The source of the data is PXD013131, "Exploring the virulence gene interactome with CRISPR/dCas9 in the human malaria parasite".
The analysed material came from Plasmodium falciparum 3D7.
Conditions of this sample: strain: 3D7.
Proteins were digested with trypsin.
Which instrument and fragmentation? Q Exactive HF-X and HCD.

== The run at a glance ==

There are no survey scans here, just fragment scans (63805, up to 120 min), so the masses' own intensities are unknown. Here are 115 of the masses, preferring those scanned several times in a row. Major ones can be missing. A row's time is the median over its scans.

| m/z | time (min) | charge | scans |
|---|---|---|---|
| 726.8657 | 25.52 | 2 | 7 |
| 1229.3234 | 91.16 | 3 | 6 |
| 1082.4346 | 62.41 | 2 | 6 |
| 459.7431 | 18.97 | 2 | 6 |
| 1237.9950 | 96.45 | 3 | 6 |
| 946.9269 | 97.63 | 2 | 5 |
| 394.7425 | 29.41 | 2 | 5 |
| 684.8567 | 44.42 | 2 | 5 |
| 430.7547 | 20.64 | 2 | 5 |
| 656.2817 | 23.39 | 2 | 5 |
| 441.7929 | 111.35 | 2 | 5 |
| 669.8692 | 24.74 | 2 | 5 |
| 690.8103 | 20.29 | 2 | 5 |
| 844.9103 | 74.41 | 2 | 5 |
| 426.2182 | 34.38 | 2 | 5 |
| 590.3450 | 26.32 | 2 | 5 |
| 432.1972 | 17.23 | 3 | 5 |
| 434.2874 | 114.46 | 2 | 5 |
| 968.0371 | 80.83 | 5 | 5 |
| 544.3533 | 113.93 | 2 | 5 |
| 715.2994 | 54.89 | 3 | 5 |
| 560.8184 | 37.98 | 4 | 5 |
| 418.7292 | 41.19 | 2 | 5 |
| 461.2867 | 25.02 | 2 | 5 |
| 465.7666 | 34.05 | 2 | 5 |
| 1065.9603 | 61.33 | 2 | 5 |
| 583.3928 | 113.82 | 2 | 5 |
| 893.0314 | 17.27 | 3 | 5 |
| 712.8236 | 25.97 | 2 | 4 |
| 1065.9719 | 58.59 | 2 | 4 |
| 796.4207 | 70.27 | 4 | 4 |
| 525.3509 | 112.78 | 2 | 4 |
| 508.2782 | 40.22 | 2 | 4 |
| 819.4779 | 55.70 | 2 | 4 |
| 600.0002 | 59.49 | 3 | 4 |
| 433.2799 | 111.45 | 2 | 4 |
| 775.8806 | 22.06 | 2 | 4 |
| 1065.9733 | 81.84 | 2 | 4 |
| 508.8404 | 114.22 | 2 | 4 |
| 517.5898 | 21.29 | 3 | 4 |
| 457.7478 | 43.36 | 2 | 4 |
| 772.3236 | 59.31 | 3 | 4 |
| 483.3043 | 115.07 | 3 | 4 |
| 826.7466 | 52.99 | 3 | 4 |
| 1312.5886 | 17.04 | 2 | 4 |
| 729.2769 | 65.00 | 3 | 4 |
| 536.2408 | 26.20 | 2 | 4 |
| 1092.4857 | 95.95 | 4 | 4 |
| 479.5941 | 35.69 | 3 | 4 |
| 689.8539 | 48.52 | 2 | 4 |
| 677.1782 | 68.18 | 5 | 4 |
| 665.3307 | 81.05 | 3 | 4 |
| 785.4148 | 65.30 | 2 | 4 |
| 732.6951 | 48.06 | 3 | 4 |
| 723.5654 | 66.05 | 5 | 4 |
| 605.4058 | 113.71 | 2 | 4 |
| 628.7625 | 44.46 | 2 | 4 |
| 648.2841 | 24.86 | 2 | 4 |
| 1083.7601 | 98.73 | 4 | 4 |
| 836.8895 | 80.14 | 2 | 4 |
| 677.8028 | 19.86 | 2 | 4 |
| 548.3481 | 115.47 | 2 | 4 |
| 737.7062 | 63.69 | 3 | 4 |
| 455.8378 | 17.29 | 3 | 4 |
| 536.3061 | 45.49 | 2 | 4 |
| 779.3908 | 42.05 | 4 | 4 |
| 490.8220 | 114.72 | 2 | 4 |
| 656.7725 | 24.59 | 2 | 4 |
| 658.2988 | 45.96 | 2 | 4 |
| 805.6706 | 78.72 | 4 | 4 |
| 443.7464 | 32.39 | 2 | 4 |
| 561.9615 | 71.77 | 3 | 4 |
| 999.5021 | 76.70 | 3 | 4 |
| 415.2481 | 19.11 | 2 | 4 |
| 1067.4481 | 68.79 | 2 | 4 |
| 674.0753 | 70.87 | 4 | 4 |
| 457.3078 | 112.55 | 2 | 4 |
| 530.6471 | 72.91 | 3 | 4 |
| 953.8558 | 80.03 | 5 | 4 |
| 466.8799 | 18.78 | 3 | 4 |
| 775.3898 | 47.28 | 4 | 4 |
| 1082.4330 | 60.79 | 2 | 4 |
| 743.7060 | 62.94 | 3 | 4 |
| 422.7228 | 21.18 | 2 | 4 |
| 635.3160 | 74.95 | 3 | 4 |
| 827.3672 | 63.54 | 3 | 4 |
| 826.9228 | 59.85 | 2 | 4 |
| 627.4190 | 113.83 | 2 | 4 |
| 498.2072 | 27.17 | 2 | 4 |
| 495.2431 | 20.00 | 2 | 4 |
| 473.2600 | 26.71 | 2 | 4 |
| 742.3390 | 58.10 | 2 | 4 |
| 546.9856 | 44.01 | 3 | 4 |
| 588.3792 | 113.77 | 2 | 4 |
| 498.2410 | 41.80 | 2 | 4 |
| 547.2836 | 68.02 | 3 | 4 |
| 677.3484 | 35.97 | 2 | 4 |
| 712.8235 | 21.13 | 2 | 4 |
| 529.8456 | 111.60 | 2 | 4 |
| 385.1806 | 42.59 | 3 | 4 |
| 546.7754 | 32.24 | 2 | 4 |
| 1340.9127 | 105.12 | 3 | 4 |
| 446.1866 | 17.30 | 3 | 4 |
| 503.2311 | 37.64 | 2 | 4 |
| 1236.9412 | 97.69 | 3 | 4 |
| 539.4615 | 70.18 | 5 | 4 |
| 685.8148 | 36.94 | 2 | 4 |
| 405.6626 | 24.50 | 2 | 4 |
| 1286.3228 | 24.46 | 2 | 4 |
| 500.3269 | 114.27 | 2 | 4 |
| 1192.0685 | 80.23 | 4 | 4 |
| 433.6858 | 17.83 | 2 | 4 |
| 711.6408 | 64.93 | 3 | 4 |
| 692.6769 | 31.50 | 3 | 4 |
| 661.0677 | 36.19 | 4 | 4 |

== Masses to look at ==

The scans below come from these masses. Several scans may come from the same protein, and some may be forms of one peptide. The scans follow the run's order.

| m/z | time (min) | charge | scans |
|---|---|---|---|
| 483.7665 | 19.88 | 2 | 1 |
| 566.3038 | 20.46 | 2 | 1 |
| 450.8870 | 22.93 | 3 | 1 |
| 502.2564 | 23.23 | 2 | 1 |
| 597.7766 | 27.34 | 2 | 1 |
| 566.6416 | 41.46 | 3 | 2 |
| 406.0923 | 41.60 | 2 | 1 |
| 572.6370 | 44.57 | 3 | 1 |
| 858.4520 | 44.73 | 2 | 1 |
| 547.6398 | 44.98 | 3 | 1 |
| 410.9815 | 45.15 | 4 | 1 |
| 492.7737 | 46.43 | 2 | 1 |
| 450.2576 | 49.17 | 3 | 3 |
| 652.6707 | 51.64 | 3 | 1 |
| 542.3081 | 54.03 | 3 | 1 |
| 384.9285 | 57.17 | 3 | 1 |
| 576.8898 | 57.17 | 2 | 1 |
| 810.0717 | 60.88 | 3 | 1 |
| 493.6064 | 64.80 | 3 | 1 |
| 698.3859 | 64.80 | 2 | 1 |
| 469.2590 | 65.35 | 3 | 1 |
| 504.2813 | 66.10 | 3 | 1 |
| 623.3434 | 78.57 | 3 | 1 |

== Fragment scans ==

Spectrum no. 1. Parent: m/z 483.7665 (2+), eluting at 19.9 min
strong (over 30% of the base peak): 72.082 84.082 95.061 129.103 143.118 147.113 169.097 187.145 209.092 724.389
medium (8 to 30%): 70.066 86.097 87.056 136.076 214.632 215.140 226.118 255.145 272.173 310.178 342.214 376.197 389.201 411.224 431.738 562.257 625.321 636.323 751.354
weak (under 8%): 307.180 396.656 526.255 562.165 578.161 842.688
Fragment ions:
immonium V	72.082
immonium K-NH3	84.082
a1	87.056
y1-H2O	129.103
immonium Y	136.076
y1	147.113
b2-NH3	226.118
y2	310.178
b3	342.214
y3	411.224
y4	526.255
y5	625.321
y6	724.389
Assignment: NKVVDTYK 99%
Protein: Thioredoxin-like mero protein (PF3D7_1104400, Q8IIV8)

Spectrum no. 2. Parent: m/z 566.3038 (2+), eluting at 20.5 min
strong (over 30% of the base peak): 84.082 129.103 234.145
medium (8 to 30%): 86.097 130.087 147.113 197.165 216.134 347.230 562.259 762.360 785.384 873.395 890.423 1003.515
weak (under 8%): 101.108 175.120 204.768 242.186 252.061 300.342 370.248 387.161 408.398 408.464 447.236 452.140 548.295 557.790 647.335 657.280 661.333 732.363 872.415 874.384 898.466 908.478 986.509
Fragment ions:
immonium K-NH3	84.082
immonium L/I	86.097
a1	101.108
y1-H2O	129.103
y1-NH3	130.087
y1	147.113
y2-H2O	216.134
y2	234.145
b2	242.186
y3	347.230
b3	370.248
p-NH3++	557.790
y6	647.335
y7	762.360
b7	785.384
y8-H2O	872.415
y8-NH3	873.395
y8	890.423
b8	898.466
y9	1003.515
Assignment: KIQDNADISK 99%
Protein: 60S ribosomal protein L7, putative (PF3D7_0307200, O97250)

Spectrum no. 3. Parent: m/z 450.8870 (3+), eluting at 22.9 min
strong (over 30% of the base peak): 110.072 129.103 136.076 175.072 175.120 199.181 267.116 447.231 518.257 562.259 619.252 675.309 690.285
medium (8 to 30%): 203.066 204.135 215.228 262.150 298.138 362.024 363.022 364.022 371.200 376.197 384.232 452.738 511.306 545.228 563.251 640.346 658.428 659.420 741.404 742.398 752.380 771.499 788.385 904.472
Fragment ions:
immonium H	110.072
immonium Y	136.076
a2	175.072
y1	175.120
b2	203.066
b3-H2O	298.138
y6++	371.200
y7++	452.738
y4	511.306
y8++	518.257
y5	640.346
y6	741.404
y7	904.472
Assignment: DSIMYTEHAKR 99%
Protein: Histone H4 (PF3D7_1105000, Q8IIV2)

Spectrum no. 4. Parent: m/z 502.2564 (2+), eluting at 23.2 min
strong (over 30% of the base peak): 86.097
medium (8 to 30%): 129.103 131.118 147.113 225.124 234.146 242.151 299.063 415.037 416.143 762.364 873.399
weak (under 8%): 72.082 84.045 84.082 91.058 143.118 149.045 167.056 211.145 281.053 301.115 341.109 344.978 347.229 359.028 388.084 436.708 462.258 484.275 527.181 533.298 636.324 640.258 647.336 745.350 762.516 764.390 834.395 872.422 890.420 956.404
Against scan 2, the neutral mass is about 128.09 Da lighter. Recurring here: that scan's y1, y2, y3, y6, y7 and y8. Shifted by that mass: that scan's b3 to 242.151 (b2 here).
Fragment ions:
immonium Q-NH3	84.045
immonium K-NH3	84.082
immonium L/I	86.097
y1-H2O	129.103
y1	147.113
b2-NH3	225.124
y2	234.146
b2	242.151
internal-DNA	301.115
y3	347.229
internal-DNAD	416.143
y8-H2O++	436.708
y4	462.258
y5	533.298
b6-NH3	640.258
y6	647.336
y7	762.364
y8-H2O	872.422
y8-NH3	873.399
y8	890.420
Assignment: IQDNADISK 99%
Protein: 60S ribosomal protein L7, putative (PF3D7_0307200, O97250)

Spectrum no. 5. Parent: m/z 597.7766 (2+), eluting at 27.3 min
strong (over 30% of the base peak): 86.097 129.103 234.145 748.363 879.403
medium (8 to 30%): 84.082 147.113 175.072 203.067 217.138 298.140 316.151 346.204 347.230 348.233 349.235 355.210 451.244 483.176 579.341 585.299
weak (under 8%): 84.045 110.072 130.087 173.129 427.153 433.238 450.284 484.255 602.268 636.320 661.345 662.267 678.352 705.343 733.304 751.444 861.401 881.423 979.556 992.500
Compared with scan 3, the neutral mass is about 156.10 Da lighter. Recurring here: that scan's b2. Moved by the same mass: that scan's y4 to 355.210 (y3 here), y5 to 484.255 (y4 here), y6 to 585.299 (y5 here), y7 to 748.363 (y6 here).
Fragment ions:
immonium E-H2O	84.045
immonium K-NH3	84.082
immonium L/I	86.097
immonium H	110.072
y1-H2O	129.103
y1-NH3	130.087
y1	147.113
a2	175.072
b2	203.067
b3-H2O	298.140
b3	316.151
y3	355.210
y4	484.255
y5	585.299
y6	748.363
y7-H2O	861.401
y7	879.403
y8	992.500
Assignment: DSIMYTEHAK 99%
Protein: Histone H4 (PF3D7_1105000, Q8IIV2)

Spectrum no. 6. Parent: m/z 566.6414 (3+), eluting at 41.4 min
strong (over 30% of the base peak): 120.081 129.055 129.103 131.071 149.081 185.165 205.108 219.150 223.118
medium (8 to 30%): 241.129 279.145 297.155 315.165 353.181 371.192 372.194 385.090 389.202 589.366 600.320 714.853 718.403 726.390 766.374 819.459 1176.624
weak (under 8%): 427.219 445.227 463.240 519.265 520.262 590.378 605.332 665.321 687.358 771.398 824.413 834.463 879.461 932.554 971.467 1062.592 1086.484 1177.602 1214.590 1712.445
Fragment ions:
immonium F	120.081
y1-H2O	129.103
a2	219.150
internal-SNI-H2O	297.155
internal-SNI	315.165
y5	589.366
y6	718.403
y12++	726.390
b6	766.374
y7	819.459
b7	879.461
y8	932.554
y10	1176.624
Assignment: FVFKDEITESNIKK 90%
Protein: Thioredoxin-like mero protein (PF3D7_1104400, Q8IIV8)

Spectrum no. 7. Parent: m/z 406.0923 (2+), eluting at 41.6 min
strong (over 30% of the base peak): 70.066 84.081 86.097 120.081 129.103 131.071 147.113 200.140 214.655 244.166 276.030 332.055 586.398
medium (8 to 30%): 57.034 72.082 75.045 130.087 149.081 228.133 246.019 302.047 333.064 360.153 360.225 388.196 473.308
Fragment ions: nothing assigned
Assignment: none found

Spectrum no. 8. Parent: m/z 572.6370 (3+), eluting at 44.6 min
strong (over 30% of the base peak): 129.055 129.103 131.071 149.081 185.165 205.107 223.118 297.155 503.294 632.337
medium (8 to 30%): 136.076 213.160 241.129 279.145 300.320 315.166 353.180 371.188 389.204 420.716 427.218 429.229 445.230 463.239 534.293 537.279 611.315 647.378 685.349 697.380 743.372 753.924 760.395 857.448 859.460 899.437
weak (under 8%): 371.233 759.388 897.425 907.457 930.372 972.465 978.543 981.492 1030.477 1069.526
Fragment ions:
immonium Y	136.076
y7-NH3++	420.716
y7++	429.229
y4	503.294
b4	534.293
y5	632.337
b5	647.378
y6-NH3	743.372
y6	760.395
y7	857.448
b7	859.460
y9	1069.526
Assignment: LYKELPDPQESIQR 99%
Protein: Serotransferrin (TF, Q29443, Bos taurus), a common contaminant

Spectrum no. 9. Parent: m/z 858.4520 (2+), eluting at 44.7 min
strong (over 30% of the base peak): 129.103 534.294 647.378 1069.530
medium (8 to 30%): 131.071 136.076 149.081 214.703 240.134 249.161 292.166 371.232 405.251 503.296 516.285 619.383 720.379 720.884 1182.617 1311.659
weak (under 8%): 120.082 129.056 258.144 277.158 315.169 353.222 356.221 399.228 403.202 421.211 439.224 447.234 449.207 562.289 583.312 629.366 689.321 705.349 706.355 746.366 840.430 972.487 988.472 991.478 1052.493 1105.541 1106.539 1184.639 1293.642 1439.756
The same neutral mass as scan 8, at another charge and at about the same time. Recurring here: scan 8's b4, b5, y4 and y9.
Fragment ions:
immonium Y	136.076
internal-KE-H2O	240.134
a2	249.161
internal-KE	258.144
b2	277.158
internal-YK	292.166
internal-KEL-H2O	353.222
internal-KEL	371.232
internal-YKE-H2O	403.202
b3	405.251
internal-YKE	421.211
y4	503.296
b4-H2O	516.285
b4	534.294
a5	619.383
b5-H2O	629.366
b5	647.378
y12++	720.379
y12++ iso1	720.884
y7-NH3	840.430
y8	972.487
y9	1069.530
y10	1182.617
y11-H2O	1293.642
y11	1311.659
y12	1439.756
Assignment: LYKELPDPQESIQR 90%
Protein: Serotransferrin (TF, Q29443, Bos taurus), a common contaminant

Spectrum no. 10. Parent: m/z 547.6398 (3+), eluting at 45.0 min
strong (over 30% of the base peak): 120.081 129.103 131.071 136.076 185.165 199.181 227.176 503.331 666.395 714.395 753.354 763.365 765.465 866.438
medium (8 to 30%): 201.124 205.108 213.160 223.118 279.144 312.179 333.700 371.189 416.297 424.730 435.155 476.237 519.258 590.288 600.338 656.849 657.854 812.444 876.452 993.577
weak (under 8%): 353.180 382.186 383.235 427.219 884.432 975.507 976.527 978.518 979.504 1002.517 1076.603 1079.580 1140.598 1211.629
Fragment ions:
immonium Y	136.076
y5++	333.700
b7++	382.186
y6++	383.235
y3	416.297
internal-TAM(ox)D	435.155
y4	503.331
y11++	656.849
y5	666.395
b7	763.365
y6	765.465
b8	876.452
b9	975.507
y8	993.577
y9-CH4SO	1076.603
y9	1140.598
y10	1211.629
Assignment: KTVTAM(ox)DIVYSLKR 99%
Protein: Histone H4 (PF3D7_1105000, Q8IIV2)

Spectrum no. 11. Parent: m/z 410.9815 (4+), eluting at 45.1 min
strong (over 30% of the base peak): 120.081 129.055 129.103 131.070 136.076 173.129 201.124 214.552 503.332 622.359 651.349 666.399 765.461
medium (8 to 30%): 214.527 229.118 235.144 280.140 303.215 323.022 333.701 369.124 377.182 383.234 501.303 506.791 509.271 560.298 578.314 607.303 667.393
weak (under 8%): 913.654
Same neutral mass as scan 10, at another charge and at about the same time. The peaks in common include scan 10's y4, y5, y5++, y6 and y6++.
Fragment ions:
immonium Y	136.076
y2	303.215
y5++	333.701
y6++	383.234
b5	501.303
y4	503.332
y5	666.399
y6	765.461
Assignment: KTVTAM(ox)DIVYSLKR 90%
Protein: Histone H4 (PF3D7_1105000, Q8IIV2)

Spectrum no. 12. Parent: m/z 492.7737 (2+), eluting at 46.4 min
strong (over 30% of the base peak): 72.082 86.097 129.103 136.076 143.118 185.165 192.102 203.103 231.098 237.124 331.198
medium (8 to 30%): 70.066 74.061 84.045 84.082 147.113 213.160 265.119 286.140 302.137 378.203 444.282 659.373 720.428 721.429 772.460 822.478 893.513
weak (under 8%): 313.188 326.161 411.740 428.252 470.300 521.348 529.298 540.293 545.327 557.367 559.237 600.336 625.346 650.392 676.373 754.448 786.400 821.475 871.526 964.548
Fragment ions:
immonium P	70.066
immonium T	74.061
immonium K-NH3	84.082
immonium L/I	86.097
y1-H2O	129.103
immonium Y	136.076
y1	147.113
a2	237.124
b2	265.119
y3-H2O	313.188
y3	331.198
internal-TYL	378.203
y4	444.282
y5	557.367
y6	720.428
y7	821.475
Assignment: YTYLIPSK 98%
Protein: Thioredoxin-like mero protein (PF3D7_1104400, Q8IIV8)

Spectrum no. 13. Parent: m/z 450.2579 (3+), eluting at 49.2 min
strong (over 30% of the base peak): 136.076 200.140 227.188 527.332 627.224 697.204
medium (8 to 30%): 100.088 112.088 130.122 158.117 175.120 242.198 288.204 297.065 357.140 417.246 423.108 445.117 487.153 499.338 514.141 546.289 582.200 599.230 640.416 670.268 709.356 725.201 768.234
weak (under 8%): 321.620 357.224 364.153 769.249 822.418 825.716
Fragment ions:
immonium R-NH3	112.088
immonium Y	136.076
y1	175.120
a2	242.198
y2	288.204
b3	357.224
y3	417.246
a5	499.338
b5	527.332
y4	546.289
b6	640.416
y5	709.356
Assignment: RISGLIYEEIR 99%
Protein: Histone H4 (PF3D7_1105000, Q8IIV2)

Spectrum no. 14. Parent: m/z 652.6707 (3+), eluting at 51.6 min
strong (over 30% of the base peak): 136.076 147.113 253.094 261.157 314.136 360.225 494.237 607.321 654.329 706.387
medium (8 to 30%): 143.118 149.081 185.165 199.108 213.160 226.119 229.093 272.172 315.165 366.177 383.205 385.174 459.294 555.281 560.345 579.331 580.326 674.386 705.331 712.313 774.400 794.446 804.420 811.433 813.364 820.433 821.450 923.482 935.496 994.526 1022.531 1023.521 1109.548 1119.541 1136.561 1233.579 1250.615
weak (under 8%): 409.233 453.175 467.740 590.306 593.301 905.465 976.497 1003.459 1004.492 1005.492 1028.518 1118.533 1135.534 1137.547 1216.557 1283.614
Fragment ions:
y1	147.113
internal-IV-CO	185.165
internal-IV	213.160
internal-NN	229.093
b2	253.094
y2	261.157
internal-NTV	315.165
y3	360.225
b3	366.177
y4	459.294
b8++	467.740
b4	494.237
y5	560.345
b5	607.321
y6	674.386
b6	706.387
y7-NH3	804.420
b7	820.433
y7	821.450
y8	935.496
b9-NH3	1004.492
y9-NH3	1005.492
y9	1022.531
b10-NH3	1118.533
y10-NH3	1119.541
y10	1136.561
y11-NH3	1233.579
y11	1250.615
Assignment: HDLQIVNNSNFNTVVNK 99%
Protein: Thioredoxin-like mero protein (PF3D7_1104400, Q8IIV8)

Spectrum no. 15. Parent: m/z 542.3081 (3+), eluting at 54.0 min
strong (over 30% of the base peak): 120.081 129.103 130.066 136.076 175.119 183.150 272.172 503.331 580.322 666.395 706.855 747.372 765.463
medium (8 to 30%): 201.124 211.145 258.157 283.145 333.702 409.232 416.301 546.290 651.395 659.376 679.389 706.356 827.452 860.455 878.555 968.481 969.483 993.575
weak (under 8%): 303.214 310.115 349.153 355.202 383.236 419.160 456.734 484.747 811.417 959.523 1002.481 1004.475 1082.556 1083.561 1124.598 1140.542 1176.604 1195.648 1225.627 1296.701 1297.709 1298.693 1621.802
Compared with scan 11, the neutral mass is about 15.99 Da lighter. Shared peaks include that scan's y2, y4, y5, y5++, y6 and y6++.
Fragment ions:
immonium Y	136.076
y1	175.119
internal-TV	201.124
y2	303.214
y5++	333.702
y6++	383.236
y3	416.301
internal-TAMD	419.160
y4	503.331
y5	666.395
b7	747.372
y6	765.463
b8	860.455
y7	878.555
b9	959.523
y8	993.575
y10	1195.648
y11	1296.701
y11 iso1	1297.709
Assignment: KTVTAMDIVYSLKR 99%
Protein: Histone H4 (PF3D7_1105000, Q8IIV2)

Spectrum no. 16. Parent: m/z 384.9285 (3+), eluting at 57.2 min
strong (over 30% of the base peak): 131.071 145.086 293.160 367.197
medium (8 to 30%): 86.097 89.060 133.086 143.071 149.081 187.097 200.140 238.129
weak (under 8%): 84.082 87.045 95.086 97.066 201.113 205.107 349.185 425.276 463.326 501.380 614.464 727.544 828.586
Fragment ions:
immonium K-NH3	84.082
immonium L/I	86.097
a2	200.140
y8++	463.326
y4	501.380
y5	614.464
y6	727.544
y7	828.586
Assignment: NLPTILLLKK 90%
Protein: Thioredoxin-like mero protein (PF3D7_1104400, Q8IIV8)

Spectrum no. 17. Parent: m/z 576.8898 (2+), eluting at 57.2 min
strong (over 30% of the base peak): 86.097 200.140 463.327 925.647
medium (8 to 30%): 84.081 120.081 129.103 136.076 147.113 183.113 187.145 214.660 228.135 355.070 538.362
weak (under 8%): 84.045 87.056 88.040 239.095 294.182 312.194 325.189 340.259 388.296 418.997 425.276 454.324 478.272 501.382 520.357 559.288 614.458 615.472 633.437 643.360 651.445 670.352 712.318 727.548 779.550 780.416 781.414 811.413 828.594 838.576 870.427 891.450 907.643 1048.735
Same neutral mass as scan 16, at another charge and at about the same time. The peaks in common include scan 16's y4, y5, y6, y7 and y8++.
Fragment ions:
immonium K-NH3	84.081
immonium L/I	86.097
a1	87.056
y1-H2O	129.103
y1	147.113
a2	200.140
b2	228.135
internal-LPT-H2O	294.182
internal-LPT	312.194
b3	325.189
internal-ILL	340.259
y3	388.296
internal-LPTI	425.276
y8-H2O++	454.324
y8++	463.327
y4	501.382
internal-PTILL	538.362
y5	614.458
internal-PTILLL	651.445
y6	727.548
y7	828.594
y8-H2O	907.643
y8	925.647
Assignment: NLPTILLLKK 99%
Protein: Thioredoxin-like mero protein (PF3D7_1104400, Q8IIV8)

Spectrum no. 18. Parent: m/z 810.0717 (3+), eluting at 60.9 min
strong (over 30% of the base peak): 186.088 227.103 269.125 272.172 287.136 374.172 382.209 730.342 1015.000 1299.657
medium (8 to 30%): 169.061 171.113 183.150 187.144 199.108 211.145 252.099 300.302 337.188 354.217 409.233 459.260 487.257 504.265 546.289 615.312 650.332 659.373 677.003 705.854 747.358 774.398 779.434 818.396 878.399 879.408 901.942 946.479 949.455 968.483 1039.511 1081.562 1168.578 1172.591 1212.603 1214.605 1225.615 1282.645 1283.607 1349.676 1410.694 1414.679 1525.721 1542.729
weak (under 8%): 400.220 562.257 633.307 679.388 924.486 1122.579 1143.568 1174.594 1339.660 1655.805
Fragment ions:
b2-NH3	169.061
internal-LP-CO	183.150
b2	186.088
internal-PE-CO	199.108
internal-LP	211.145
internal-PE	227.103
b3-H2O	269.125
b3	287.136
internal-PEF	374.172
b4-H2O	382.209
b4	400.220
internal-LPEF	487.257
y4	504.265
internal-PEFIQ	615.312
y5	633.307
y12++	650.332
internal-PEFIQD	730.342
y6	747.358
y7	818.396
y16++	901.942
y8	946.479
y18++	1015.000
p++	1214.605
y12-NH3	1282.645
y12	1299.657
y13	1414.679
y14-NH3	1525.721
y14	1542.729
y15	1655.805
Assignment: GQTLPEFIQDPNAAKANEKDEL 99%
Protein: Thioredoxin-like mero protein (PF3D7_1104400, Q8IIV8)

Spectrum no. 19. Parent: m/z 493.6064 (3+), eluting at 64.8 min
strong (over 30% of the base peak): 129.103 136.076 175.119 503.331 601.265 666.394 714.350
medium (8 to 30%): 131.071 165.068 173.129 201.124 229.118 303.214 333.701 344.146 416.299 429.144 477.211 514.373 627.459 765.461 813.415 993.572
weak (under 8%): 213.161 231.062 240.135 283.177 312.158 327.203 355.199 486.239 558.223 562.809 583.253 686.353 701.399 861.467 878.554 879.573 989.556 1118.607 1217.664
Compared with scan 15, the neutral mass is about 146.11 Da lighter. The peaks in common include scan 15's y2, y3, y4, y5, y5++, y6, y7 and y8. Moved by the same mass: scan 15's b7 to 601.265 (b6 here), b8 to 714.350 (b7 here), b9 to 813.415 (b8 here).
Fragment ions:
immonium Y	136.076
a2	173.129
y1	175.119
b2	201.124
internal-IV	213.161
internal-DI	229.118
y2	303.214
a4	327.203
y5++	333.701
b4	355.199
y3	416.299
b5	486.239
y4	503.331
y9++	562.809
b6-H2O	583.253
b6	601.265
y5	666.394
a7	686.353
b7	714.350
y6	765.461
b8	813.415
y7	878.554
y8	993.572
Assignment: TVT(-h2o)AMDIVYSLKR 85%
Protein: Histone H4 (PF3D7_1105000, Q8IIV2)

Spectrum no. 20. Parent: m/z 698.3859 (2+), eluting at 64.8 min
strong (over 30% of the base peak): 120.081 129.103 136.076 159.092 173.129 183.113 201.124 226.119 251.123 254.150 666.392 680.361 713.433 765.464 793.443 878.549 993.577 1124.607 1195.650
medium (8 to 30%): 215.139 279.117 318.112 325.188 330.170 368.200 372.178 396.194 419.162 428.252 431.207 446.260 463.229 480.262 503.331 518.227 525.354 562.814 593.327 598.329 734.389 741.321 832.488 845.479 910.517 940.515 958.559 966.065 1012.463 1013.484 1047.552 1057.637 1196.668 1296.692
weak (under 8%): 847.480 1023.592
Relative to scan 15, the neutral mass is about 229.15 Da lighter. The peaks in common include that scan's y4, y5, y6, y7, y8, y10 and y11. Moved by the same mass: scan 15's b7 to 518.227 (b5 here).
Fragment ions:
immonium Y	136.076
a2	173.129
b2-H2O	183.113
b2	201.124
b3-H2O	254.150
internal-AMD	318.112
internal-TAMD	419.162
y4	503.331
b5	518.227
y9++	562.814
y10++	598.329
y5	666.392
y6	765.464
y7	878.549
y8	993.577
y9	1124.607
y10	1195.650
y11	1296.692
Assignment: VTAMDIVYSLKR 99%
Protein: Histone H4 (PF3D7_1105000, Q8IIV2)

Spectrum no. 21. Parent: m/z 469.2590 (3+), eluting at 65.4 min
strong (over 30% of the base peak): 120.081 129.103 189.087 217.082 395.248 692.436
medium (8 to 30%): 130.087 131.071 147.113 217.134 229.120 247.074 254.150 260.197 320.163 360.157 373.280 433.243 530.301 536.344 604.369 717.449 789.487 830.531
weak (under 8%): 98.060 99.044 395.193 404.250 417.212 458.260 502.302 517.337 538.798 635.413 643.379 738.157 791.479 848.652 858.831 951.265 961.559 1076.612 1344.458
Fragment ions:
y1-H2O	129.103
y1-NH3	130.087
y1	147.113
a2	189.087
b2	217.082
internal-IDM	360.157
y3	404.250
internal-SLKE	458.260
y4	517.337
y9-NH3++	530.301
y9++	538.798
y5	604.369
y6	717.449
y7	830.531
y8	961.559
y9	1076.612
Assignment: SEIDMLLSLKEK 99%
Protein: Thioredoxin-like mero protein (PF3D7_1104400, Q8IIV8)

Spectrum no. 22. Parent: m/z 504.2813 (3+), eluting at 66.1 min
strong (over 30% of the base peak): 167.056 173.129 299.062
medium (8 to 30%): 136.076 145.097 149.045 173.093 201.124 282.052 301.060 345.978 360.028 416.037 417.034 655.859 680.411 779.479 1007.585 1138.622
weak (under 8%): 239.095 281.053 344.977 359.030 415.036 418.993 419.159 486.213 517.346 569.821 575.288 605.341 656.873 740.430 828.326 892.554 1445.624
Fragment ions:
immonium Y	136.076
internal-TA-CO	145.097
internal-TA	173.093
a2	173.129
b2	201.124
internal-TAMD	419.159
y4	517.346
y9++	569.821
y10++	605.341
y11++	655.859
y5	680.411
y6	779.479
y7	892.554
y8	1007.585
y9	1138.622
Assignment: TVTAMDIVYSLK(me)R 70%; else TVTAMDIVYSLKR(me) 15%
Protein: Histone H4 (PF3D7_1105000, Q8IIV2)

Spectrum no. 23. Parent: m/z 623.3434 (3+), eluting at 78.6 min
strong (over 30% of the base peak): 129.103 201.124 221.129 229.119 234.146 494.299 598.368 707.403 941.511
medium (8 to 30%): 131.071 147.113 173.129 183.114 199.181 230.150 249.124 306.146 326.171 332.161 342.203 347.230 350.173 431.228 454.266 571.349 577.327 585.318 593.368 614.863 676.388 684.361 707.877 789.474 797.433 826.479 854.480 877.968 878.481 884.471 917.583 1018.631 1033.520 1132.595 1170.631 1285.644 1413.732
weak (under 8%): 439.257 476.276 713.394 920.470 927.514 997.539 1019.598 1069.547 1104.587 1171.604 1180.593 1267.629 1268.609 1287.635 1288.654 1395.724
Fragment ions:
y1-H2O	129.103
y1	147.113
a2	201.124
b2	229.119
y2	234.146
b3	342.203
y3	347.230
y4	494.299
y5	593.368
y7	854.480
y15++	877.968
b8	927.514
y8	941.511
y11-H2O	1267.629
y11-NH3	1268.609
y11	1285.644
y12-H2O	1395.724
y12	1413.732
Assignment: IDIIKDTQSFNVFLSK 99%
Protein: Thioredoxin-like mero protein (PF3D7_1104400, Q8IIV8)

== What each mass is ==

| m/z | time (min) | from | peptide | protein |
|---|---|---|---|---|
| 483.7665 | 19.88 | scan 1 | NKVVDTYK | Thioredoxin-like mero protein (Q8IIV8) |
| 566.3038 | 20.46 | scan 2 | KIQDNADISK | 60S ribosomal protein L7, putative (O97250) |
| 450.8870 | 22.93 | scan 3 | DSIMYTEHAKR | Histone H4 (Q8IIV2) |
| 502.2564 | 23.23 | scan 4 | IQDNADISK | 60S ribosomal protein L7, putative (O97250) |
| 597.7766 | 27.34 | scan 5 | DSIMYTEHAK | Histone H4 (Q8IIV2) |
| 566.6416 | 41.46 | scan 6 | FVFKDEITESNIKK | Thioredoxin-like mero protein (Q8IIV8) |
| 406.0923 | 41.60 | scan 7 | no label | - |
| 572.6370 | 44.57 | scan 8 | LYKELPDPQESIQR | TF of Bos taurus, a contaminant |
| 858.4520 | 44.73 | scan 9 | LYKELPDPQESIQR | TF of Bos taurus, a contaminant |
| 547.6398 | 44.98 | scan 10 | KTVTAM(ox)DIVYSLKR | Histone H4 (Q8IIV2) |
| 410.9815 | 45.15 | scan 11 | KTVTAM(ox)DIVYSLKR | Histone H4 (Q8IIV2) |
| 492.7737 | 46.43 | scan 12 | YTYLIPSK | Thioredoxin-like mero protein (Q8IIV8) |
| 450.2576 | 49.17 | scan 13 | RISGLIYEEIR | Histone H4 (Q8IIV2) |
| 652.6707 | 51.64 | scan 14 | HDLQIVNNSNFNTVVNK | Thioredoxin-like mero protein (Q8IIV8) |
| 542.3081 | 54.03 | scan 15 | KTVTAMDIVYSLKR | Histone H4 (Q8IIV2) |
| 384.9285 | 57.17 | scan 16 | NLPTILLLKK | Thioredoxin-like mero protein (Q8IIV8) |
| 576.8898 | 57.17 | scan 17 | NLPTILLLKK | Thioredoxin-like mero protein (Q8IIV8) |
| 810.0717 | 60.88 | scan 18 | GQTLPEFIQDPNAAKANEKDEL | Thioredoxin-like mero protein (Q8IIV8) |
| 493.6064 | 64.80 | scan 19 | TVT(-h2o)AMDIVYSLKR | Histone H4 (Q8IIV2) |
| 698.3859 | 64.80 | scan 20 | VTAMDIVYSLKR | Histone H4 (Q8IIV2) |
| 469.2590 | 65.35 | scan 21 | SEIDMLLSLKEK | Thioredoxin-like mero protein (Q8IIV8) |
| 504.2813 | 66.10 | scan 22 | TVTAMDIVYSLK(me)R (site uncertain) | Histone H4 (Q8IIV2) |
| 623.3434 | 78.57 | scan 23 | IDIIKDTQSFNVFLSK | Thioredoxin-like mero protein (Q8IIV8) |

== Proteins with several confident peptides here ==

- Scans 1, 6, 12, 14, 16, 17, 18, 21 and 23: 8 peptides of Thioredoxin-like mero protein (PF3D7_1104400, Q8IIV8). These scans cover residues 33-49, 130-167, 218-235, 311-322 and 403-424 of its 424 residues.
- Scans 2 and 4: 2 peptides of 60S ribosomal protein L7, putative (PF3D7_0307200, O97250). These scans cover residues 175-184 of its 257 residues.
- Scans 3, 5, 10, 11, 13, 15, 19, 20 and 22: 6 peptides of Histone H4 (PF3D7_1105000, Q8IIV2). These scans cover residues 46-56 and 69-93 of its 103 residues.